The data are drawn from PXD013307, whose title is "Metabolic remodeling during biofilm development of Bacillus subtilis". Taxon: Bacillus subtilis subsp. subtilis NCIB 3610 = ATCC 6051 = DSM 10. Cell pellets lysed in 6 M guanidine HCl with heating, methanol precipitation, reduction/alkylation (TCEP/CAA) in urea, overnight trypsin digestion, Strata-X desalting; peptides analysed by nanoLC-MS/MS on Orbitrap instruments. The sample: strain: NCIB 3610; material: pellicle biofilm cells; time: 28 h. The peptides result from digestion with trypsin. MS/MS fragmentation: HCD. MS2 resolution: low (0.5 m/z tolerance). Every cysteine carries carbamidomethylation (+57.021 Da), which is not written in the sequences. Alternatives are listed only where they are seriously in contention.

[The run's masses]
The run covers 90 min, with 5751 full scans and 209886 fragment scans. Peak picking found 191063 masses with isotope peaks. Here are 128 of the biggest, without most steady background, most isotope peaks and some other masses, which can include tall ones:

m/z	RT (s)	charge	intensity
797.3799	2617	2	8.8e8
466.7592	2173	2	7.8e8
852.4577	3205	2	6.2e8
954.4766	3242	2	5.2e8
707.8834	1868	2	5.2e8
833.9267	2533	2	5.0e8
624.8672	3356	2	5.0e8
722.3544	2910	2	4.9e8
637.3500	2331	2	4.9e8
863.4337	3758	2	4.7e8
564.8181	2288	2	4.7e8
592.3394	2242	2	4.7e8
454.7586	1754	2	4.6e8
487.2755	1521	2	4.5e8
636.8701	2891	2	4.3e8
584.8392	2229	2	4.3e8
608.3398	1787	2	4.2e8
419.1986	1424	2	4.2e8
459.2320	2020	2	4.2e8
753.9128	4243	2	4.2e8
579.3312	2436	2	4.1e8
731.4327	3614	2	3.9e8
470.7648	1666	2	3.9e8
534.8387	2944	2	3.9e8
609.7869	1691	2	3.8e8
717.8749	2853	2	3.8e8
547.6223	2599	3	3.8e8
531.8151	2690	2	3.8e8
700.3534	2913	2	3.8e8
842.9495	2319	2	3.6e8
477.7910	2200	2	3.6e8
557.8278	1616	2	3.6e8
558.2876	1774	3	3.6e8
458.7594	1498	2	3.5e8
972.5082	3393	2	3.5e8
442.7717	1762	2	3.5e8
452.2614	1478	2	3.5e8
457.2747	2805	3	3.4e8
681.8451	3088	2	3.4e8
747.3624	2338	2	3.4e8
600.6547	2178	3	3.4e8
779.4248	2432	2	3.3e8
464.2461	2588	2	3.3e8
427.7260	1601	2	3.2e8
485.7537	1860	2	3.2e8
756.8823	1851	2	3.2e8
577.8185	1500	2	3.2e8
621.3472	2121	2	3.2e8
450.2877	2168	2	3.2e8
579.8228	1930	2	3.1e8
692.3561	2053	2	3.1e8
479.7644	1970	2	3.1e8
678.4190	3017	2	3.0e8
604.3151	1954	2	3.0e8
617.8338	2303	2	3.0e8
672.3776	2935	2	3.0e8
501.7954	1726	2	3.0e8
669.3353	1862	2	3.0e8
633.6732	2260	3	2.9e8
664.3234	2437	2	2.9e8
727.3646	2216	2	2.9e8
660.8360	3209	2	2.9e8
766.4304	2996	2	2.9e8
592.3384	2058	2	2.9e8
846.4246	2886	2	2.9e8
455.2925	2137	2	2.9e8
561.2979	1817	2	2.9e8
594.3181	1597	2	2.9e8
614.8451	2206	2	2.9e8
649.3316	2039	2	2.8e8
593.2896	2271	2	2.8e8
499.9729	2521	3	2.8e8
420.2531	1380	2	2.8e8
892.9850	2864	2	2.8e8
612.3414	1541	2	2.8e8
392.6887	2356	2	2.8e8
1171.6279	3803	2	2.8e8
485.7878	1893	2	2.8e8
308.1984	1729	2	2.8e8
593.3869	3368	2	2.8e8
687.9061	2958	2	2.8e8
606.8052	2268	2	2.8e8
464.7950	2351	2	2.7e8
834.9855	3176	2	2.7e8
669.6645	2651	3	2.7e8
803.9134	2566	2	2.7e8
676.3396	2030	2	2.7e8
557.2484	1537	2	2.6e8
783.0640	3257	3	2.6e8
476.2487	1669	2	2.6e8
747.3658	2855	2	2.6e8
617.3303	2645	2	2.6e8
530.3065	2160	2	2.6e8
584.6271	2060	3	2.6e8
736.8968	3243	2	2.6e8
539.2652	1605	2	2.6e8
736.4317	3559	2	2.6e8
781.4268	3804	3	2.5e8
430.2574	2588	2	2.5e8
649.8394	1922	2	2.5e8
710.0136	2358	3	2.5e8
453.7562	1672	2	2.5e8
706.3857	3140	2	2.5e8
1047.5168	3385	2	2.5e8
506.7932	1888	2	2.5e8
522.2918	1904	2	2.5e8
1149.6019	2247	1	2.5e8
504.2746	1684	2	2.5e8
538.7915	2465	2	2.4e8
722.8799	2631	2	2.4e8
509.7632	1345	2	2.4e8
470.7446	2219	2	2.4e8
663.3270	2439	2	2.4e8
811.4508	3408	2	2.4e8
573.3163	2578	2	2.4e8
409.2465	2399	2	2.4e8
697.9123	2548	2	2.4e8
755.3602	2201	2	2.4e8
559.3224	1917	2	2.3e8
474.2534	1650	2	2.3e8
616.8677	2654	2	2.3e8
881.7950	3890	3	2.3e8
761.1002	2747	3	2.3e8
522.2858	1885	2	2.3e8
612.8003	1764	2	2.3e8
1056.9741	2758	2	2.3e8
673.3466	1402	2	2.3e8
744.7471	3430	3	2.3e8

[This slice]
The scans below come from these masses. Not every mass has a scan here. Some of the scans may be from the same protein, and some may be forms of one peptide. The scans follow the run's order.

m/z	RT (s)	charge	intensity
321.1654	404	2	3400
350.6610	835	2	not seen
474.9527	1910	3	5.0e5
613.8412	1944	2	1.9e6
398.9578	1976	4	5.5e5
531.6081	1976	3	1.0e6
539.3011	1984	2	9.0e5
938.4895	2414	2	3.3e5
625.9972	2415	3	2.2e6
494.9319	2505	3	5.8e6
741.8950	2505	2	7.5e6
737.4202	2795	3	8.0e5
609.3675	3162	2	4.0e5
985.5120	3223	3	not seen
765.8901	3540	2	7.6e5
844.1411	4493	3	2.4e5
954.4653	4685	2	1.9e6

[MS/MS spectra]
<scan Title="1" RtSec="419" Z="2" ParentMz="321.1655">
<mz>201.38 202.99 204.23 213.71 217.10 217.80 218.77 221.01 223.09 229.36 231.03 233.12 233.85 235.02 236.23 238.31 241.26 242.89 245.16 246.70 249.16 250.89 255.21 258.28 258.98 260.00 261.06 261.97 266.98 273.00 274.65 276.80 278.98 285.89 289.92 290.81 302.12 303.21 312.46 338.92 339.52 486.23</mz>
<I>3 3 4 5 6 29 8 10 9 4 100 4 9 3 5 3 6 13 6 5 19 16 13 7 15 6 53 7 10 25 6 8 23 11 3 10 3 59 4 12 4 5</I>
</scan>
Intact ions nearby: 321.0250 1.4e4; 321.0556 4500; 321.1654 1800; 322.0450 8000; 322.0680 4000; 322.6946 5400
First choice: none found

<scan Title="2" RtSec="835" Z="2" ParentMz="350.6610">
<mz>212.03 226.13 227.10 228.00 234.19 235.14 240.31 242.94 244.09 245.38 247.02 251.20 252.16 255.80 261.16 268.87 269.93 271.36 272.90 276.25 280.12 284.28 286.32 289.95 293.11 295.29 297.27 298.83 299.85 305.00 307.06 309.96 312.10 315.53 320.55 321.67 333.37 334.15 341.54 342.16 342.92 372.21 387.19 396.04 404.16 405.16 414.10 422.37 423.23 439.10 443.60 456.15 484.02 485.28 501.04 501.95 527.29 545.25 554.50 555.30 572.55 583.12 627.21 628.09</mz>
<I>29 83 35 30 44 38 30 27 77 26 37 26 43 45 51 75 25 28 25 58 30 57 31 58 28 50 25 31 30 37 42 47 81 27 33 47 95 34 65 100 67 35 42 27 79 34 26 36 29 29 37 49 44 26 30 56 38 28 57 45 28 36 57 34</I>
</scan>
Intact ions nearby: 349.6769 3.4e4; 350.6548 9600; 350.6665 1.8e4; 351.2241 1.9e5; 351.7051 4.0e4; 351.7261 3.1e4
First choice: no reliable match

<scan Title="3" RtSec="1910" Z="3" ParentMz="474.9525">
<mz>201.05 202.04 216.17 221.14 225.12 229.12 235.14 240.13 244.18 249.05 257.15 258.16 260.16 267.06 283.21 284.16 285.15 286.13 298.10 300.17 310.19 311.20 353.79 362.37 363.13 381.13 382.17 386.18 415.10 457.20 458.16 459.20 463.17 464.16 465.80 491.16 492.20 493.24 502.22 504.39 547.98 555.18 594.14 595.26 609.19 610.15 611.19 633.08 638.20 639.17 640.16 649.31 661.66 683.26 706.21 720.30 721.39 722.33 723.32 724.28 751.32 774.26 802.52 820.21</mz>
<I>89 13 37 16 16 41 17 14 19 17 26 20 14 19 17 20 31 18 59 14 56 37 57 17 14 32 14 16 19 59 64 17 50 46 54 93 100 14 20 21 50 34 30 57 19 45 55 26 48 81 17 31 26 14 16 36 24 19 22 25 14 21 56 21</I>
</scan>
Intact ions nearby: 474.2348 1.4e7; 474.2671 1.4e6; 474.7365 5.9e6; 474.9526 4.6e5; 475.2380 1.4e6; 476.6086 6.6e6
First choice: TGGLSGPAVKPVAIR
Estimated confidence: highly likely
Labelled peaks: 216.17 is b3 | 458.16 is y4 | 459.20 is y4 isotope | 504.39 is y10^2 | 547.98 is y11^2 | 555.18 is y5 | 633.08 is y13^2 | 661.66 is y14^2 | 683.26 is y6

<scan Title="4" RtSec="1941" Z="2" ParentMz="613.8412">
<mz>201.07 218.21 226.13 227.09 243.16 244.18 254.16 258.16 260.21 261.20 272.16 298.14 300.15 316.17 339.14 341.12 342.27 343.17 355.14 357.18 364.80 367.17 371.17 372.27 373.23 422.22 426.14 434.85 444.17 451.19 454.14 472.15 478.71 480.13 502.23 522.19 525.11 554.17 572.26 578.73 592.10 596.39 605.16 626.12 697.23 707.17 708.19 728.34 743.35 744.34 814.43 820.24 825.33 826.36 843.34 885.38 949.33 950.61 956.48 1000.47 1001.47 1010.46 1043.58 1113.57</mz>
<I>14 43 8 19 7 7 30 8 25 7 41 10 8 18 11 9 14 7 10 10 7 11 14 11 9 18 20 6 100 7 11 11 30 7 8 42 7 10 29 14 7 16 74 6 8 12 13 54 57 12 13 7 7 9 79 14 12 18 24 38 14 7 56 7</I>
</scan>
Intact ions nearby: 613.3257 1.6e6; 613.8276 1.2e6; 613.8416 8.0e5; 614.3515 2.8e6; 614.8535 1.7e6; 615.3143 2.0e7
First choice: ILDAAPQTLER
Estimated confidence: almost certain
Labelled peaks: 227.09 is b2 | 342.27 is b3 | 605.16 is parent-H2O^2 | 743.35 is y6 | 744.34 is y6 isotope | 814.43 is y7 | 885.38 is y8 | 1000.47 is y9 | 1001.47 is y9 isotope | 1113.57 is y10

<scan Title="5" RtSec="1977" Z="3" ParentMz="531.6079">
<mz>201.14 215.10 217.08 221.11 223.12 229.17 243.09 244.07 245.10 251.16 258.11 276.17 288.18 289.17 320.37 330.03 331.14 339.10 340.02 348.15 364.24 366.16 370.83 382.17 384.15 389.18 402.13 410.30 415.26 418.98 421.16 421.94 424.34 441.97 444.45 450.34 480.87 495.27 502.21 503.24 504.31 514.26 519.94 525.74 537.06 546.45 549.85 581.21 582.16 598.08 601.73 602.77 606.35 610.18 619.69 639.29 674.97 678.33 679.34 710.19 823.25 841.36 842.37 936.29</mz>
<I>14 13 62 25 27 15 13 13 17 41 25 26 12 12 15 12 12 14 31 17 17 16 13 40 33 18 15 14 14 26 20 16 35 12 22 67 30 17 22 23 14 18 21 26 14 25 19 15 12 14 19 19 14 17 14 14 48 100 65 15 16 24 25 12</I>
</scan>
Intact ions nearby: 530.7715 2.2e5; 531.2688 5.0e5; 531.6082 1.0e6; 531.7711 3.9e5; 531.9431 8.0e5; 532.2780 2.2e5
First choice: MLHLDENTHLIEK
Estimated confidence: about even
Also possible: MIHLDENTHLIEK - about even
These differ only by I and L, which have the same mass.
Labelled peaks, taking the likeliest candidate: 217.08 is a2 | 245.10 is b2 | 258.11 is y2-H2O | 276.17 is y2 | 320.37 is y5^2 | 382.17 is b3 | 389.18 is y3 | 450.34 is y11^3 | 495.27 is b4 | 502.21 is y4 | 525.74 is parent-H2O^3 | 546.45 is b9^2 | 549.85 is y9^2 | 602.77 is b10^2 | 606.35 is y10^2 | 610.18 is b5 | 639.29 is y5 | 674.97 is y11^2

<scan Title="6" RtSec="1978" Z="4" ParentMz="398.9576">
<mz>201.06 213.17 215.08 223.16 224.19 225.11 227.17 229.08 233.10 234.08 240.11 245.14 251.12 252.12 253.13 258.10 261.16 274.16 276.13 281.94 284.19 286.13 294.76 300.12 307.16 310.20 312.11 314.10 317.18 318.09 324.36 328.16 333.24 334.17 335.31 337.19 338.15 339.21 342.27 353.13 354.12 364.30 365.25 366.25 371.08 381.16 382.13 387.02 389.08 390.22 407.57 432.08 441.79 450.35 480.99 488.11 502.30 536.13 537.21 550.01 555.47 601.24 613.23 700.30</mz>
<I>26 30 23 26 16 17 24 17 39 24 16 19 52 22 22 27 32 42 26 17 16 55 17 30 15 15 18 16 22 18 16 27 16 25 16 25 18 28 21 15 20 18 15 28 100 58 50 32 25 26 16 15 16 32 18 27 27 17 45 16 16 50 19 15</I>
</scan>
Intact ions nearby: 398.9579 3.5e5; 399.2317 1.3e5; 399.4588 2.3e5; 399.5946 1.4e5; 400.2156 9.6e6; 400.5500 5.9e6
First choice: MLHLDENTHLIEK
Estimated confidence: about even
Also possible: MIHLDENTHLIEK - about even
These differ only by I and L, which have the same mass.
Labelled peaks, taking the likeliest candidate: 245.14 is b2 | 276.13 is y2 | 371.08 is y6^2 | 389.08 is y3 | 450.35 is y11^3 | 502.30 is y4 | 550.01 is y9^2

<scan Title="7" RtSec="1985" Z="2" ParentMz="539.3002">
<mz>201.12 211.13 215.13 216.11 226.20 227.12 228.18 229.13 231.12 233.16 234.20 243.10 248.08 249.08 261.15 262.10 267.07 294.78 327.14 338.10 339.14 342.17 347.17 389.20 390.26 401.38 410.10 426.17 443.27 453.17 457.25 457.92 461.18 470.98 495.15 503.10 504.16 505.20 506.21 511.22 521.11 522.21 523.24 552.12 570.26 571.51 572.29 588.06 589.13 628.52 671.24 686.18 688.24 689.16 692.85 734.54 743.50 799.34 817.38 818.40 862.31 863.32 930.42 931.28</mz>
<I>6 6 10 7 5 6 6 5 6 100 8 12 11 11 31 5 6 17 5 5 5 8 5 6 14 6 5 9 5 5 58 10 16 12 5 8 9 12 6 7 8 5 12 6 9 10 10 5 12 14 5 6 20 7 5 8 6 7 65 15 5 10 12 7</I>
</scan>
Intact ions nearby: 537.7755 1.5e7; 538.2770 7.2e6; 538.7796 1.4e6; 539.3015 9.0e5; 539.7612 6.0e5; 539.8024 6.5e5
First choice: FLEVQNVTK
Estimated confidence: almost certain
Labelled peaks: 233.16 is a2 | 243.10 is b2-H2O | 248.08 is y2 | 261.15 is b2 | 347.17 is y3 | 390.26 is b3 | 443.27 is y4-H2O | 461.18 is y4 | 589.13 is y5 | 671.24 is y6-NH3 | 688.24 is y6 | 689.16 is y6 isotope | 799.34 is y7-H2O | 817.38 is y7 | 818.40 is y7 isotope | 930.42 is y8

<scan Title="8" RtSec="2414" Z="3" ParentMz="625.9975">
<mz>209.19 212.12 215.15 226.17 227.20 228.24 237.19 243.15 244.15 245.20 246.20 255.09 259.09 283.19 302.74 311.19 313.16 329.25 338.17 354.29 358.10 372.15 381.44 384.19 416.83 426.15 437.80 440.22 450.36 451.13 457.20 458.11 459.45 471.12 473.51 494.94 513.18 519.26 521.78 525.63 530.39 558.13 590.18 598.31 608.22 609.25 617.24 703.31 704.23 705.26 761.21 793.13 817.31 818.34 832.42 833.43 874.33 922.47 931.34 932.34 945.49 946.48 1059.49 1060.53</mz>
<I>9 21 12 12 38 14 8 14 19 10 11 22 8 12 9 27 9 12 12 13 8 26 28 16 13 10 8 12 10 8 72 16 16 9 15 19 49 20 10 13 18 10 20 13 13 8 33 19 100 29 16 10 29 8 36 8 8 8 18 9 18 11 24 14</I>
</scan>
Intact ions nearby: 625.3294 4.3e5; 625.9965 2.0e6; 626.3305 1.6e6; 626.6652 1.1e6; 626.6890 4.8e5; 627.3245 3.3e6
First choice: APNVHALELNISCPNVK
Estimated confidence: almost certain
Labelled peaks: 246.20 is y2 | 255.09 is a3 | 416.83 is b8^2 | 440.22 is y4-NH3 | 457.20 is y4 | 458.11 is y4 isotope | 519.26 is b5 | 530.39 is b10^2 | 590.18 is b6 | 617.24 is y5 | 703.31 is b7 | 704.23 is y6 | 705.26 is y6 isotope | 817.31 is y7 | 818.34 is y7 isotope | 832.42 is b8 | 833.43 is b8 isotope | 931.34 is y8 | 932.34 is y8 isotope | 945.49 is b9 | 946.48 is b9 isotope | 1059.49 is b10 | 1060.53 is b10 isotope

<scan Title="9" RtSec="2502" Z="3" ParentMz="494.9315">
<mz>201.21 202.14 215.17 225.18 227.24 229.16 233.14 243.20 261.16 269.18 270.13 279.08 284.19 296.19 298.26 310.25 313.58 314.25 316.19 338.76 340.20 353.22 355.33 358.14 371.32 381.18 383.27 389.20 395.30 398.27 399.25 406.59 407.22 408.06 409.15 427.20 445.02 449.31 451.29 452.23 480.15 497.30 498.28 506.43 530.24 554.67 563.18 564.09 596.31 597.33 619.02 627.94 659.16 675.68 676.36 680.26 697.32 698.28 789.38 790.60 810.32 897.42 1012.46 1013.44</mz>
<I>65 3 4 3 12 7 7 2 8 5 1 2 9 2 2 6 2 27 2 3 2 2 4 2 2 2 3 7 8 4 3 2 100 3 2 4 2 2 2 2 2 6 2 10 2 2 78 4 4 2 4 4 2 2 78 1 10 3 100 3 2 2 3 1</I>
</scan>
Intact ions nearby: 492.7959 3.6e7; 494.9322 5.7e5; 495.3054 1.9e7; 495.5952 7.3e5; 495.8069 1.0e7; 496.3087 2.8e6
First choice: DLELDSLTVVNHK
Estimated confidence: almost certain
Labelled peaks: 201.21 is a2 | 227.24 is y6-H2O^3 or b4-H2O^2 | 229.16 is b2 | 284.19 is y2 | 358.14 is b3 | 398.27 is y3 | 497.30 is y4 | 498.28 is y4 isotope | 563.18 is y10^2 | 596.31 is y5 | 597.33 is y5 isotope | 627.94 is y11^2 | 697.32 is y6 | 698.28 is y6 isotope | 1012.46 is y9 | 1013.44 is y9 isotope

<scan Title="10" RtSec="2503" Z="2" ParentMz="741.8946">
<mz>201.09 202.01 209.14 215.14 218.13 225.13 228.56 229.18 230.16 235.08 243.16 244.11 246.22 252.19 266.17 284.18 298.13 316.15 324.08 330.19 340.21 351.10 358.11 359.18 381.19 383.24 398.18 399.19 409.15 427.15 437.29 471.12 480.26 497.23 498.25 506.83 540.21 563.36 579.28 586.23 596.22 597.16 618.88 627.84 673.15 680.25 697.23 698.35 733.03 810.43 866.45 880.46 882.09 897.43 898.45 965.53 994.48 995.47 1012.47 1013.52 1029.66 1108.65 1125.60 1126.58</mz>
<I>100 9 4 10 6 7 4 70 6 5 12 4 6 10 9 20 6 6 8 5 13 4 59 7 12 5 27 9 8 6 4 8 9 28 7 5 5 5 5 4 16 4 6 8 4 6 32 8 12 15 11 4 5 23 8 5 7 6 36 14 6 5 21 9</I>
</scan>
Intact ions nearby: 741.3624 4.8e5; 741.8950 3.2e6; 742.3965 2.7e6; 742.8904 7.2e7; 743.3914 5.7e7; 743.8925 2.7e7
Same neutral mass as scan 9, in a different charge state and at about the same time. Recurring here: scan 9's y2, y3, y4, y5, y6, y9, y10^2 and y11^2.
First choice: DLELDSLTVVNHK
Estimated confidence: almost certain
Labelled peaks: 201.09 is a2 | 229.18 is b2 | 266.17 is y2-H2O | 284.18 is y2 | 330.19 is a3 | 340.21 is b3-H2O or y6-H2O^2 | 358.11 is b3 | 359.18 is b3 isotope | 381.19 is y3-NH3 | 398.18 is y3 | 399.19 is y3 isotope | 471.12 is b4 | 480.26 is y4-NH3 | 497.23 is y4 | 498.25 is y4 isotope | 506.83 is y9^2 | 563.36 is y10^2 | 579.28 is y5-NH3 | 586.23 is b5 | 596.22 is y5 | 597.16 is y5 isotope | 627.84 is y11^2 | 673.15 is b6 | 680.25 is y6-NH3 | 697.23 is y6 | 698.35 is y6 isotope | 733.03 is parent-H2O^2 | 810.43 is y7 | 880.46 is y8-NH3 | 897.43 is y8 | 898.45 is y8 isotope | 994.48 is y9-H2O | 1012.47 is y9 | 1013.52 is y9 isotope | 1108.65 is y10-NH3 | 1125.60 is y10 | 1126.58 is y10 isotope

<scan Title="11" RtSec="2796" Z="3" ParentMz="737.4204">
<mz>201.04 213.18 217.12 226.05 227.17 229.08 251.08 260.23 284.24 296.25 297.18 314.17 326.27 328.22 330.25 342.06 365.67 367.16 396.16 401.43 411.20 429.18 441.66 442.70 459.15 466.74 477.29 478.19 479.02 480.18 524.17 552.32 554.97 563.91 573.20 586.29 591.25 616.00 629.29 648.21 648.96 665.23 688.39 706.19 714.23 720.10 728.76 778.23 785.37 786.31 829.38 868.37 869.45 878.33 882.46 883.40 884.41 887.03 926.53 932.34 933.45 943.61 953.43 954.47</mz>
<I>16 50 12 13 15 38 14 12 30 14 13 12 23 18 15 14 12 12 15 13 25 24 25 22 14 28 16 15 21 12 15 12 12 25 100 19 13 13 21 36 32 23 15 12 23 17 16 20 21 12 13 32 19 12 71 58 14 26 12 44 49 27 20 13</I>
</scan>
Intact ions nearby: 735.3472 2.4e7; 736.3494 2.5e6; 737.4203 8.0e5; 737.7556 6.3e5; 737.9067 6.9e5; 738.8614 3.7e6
First choice: STLLHLIHNDLAPAQGQILR
Estimated confidence: almost certain
Labelled peaks: 552.32 is b5 | 573.20 is b10^2 | 586.29 is y5 | 591.25 is y11^2 | 629.29 is b11^2 | 648.21 is y12^2 | 665.23 is b6 or b12^2 | 714.23 is y6 | 785.37 is y7 | 786.31 is y7 isotope | 882.46 is y8 | 953.43 is y9 | 954.47 is y9 isotope

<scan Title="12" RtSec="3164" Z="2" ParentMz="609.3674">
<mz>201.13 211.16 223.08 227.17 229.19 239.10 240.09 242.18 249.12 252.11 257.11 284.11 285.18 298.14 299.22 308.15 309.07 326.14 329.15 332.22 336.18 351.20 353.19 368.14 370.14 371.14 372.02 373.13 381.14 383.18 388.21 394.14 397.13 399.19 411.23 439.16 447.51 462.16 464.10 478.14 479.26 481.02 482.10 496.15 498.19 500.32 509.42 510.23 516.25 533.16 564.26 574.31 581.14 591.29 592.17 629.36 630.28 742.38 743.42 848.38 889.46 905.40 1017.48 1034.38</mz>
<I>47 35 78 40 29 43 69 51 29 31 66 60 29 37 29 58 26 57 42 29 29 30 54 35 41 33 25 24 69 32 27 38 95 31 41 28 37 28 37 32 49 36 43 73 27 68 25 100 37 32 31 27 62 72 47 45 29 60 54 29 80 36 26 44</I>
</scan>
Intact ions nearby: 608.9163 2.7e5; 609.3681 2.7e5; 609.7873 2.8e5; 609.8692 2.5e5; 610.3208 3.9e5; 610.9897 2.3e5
First choice: SLQFLIQQLK
Estimated confidence: highly likely
Labelled peaks: 201.13 is b2 | 242.18 is y2-H2O | 329.15 is b3 | 370.14 is y3-H2O | 388.21 is y3 | 498.19 is y4-H2O | 509.42 is y8^2 | 516.25 is y4 | 629.36 is y5 | 742.38 is y6 | 889.46 is y7 | 1017.48 is y8

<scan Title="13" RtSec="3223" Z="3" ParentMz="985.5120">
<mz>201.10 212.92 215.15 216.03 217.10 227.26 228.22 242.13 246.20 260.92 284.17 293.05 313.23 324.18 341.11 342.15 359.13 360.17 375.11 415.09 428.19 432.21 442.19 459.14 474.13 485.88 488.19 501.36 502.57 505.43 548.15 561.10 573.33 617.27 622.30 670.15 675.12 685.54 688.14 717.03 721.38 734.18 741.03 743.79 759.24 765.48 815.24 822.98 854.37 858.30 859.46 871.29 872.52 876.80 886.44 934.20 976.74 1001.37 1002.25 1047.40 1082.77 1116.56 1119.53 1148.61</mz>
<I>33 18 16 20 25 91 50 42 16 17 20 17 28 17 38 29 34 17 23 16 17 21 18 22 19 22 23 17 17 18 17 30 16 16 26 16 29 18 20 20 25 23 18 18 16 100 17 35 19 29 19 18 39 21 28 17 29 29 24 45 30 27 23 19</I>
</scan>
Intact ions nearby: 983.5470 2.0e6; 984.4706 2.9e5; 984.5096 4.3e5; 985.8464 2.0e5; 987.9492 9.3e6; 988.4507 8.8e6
First choice: no reliable match

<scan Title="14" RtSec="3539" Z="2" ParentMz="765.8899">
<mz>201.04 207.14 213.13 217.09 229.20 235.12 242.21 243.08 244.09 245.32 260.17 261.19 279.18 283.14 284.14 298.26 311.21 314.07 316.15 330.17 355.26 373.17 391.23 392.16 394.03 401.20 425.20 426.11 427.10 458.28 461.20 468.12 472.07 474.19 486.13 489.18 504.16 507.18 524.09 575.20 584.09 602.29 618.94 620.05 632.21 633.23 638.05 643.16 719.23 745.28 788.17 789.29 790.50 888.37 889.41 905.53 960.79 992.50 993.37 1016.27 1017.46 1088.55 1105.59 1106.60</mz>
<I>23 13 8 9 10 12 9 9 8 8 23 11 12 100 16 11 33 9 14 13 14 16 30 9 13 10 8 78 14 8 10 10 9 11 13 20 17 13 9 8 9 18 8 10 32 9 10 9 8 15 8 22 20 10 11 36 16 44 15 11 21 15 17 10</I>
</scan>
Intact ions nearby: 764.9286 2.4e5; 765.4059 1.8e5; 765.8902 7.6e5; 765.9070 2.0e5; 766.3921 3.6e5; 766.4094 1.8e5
First choice: FYDLSCLGAIMIK
Estimated confidence: almost certain
Labelled peaks: 242.21 is y2-H2O | 260.17 is y2 | 283.14 is a2 | 311.21 is b2 | 373.17 is y3-H2O or y7^2 | 391.23 is y3 | 392.16 is y3 isotope | 426.11 is b3 | 427.10 is b3 isotope | 504.16 is y4 | 575.20 is y5 | 632.21 is y6 | 633.23 is y6 isotope | 905.53 is y8 | 992.50 is y9 | 993.37 is y9 isotope | 1088.55 is y10-NH3 | 1105.59 is y10 | 1106.60 is y10 isotope

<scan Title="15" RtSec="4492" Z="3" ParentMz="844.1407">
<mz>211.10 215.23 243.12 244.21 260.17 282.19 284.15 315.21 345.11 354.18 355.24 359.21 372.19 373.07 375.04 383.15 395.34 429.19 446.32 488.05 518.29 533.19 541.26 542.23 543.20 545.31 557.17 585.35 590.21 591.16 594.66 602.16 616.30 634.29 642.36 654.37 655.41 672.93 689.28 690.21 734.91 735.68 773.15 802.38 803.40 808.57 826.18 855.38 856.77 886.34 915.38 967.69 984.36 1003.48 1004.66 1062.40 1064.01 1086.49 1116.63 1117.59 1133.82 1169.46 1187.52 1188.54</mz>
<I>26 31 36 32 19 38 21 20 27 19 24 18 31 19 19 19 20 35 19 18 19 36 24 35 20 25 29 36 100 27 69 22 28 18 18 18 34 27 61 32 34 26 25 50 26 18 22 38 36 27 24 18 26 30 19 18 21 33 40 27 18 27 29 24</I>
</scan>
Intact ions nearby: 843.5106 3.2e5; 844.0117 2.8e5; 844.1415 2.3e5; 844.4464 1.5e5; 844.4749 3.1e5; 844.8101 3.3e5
First choice: LPFGGGSGGGVSITPIAFLIVGSTGIR
Estimated confidence: almost certain
Labelled peaks: 211.10 is b2 | 345.11 is y3 | 446.32 is y4 | 533.19 is y5 | 585.35 is b14-H2O^2 | 590.21 is y6 | 591.16 is y6 isotope | 594.66 is b14^2 | 616.30 is b7 | 689.28 is y7 | 690.21 is y7 isotope | 734.91 is b17^2 | 802.38 is y8 | 803.40 is y8 isotope | 808.57 is b18^2 | 886.34 is b11 | 915.38 is y9 | 1062.40 is y10 | 1086.49 is b13 | 1169.46 is b14-H2O or b26-H2O^2 | 1187.52 is b14 | 1188.54 is b14 isotope

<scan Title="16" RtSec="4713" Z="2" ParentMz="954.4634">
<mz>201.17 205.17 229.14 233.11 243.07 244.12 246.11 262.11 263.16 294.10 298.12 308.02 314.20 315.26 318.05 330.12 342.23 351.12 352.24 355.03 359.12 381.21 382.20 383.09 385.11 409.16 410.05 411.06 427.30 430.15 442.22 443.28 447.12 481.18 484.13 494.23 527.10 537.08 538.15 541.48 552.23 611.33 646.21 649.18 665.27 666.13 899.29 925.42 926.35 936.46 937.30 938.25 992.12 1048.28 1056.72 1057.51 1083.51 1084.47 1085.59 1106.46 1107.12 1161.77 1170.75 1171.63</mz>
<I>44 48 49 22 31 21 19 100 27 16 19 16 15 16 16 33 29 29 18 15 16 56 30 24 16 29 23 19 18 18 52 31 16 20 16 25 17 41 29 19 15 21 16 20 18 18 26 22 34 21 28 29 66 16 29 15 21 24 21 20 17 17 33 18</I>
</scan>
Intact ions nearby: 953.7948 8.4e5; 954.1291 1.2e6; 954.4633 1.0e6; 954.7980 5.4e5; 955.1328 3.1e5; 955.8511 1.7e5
First choice: no confident match

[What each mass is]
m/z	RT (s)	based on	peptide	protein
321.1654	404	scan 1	no label	-
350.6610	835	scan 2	no label	-
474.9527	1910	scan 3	TGGLSGPAVKPVAIR	pyrD
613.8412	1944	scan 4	ILDAAPQTLER	ytfJ
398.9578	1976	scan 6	MLHLDENTHLIEK (I or L uncertain)	ytfJ
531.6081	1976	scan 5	MLHLDENTHLIEK (I or L uncertain)	ytfJ
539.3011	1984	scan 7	FLEVQNVTK	vmlR
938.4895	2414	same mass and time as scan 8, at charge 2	APNVHALELNISCPNVK	pyrD
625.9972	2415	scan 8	APNVHALELNISCPNVK	pyrD
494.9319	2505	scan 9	DLELDSLTVVNHK	ykvS
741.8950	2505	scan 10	DLELDSLTVVNHK	ykvS
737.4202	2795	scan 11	STLLHLIHNDLAPAQGQILR	vmlR
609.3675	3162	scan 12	SLQFLIQQLK	vmlR
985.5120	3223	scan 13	no label	-
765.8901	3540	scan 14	FYDLSCLGAIMIK	pyrD
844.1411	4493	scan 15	LPFGGGSGGGVSITPIAFLIVGSTGIR	ytfJ
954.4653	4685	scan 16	no label	-

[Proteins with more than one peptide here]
- Scans 3, 8 and 14: 3 peptides of Dihydroorotate dehydrogenase B (NAD(+)), catalytic subunit (pyrD, P25996). These scans cover residues 31-43, 116-132 and 210-224 of its 311 residues.
- Scans 4, 5, 6 and 15: 3 peptides of Uncharacterized spore protein YtfJ (ytfJ, O34806). These scans cover residues 75-125 of its 151 residues.
- Scans 7, 11 and 12: 3 peptides of Ribosome protection protein VmlR (vmlR, P39115). These scans cover residues 44-63, 138-147 and 291-299 of its 547 residues.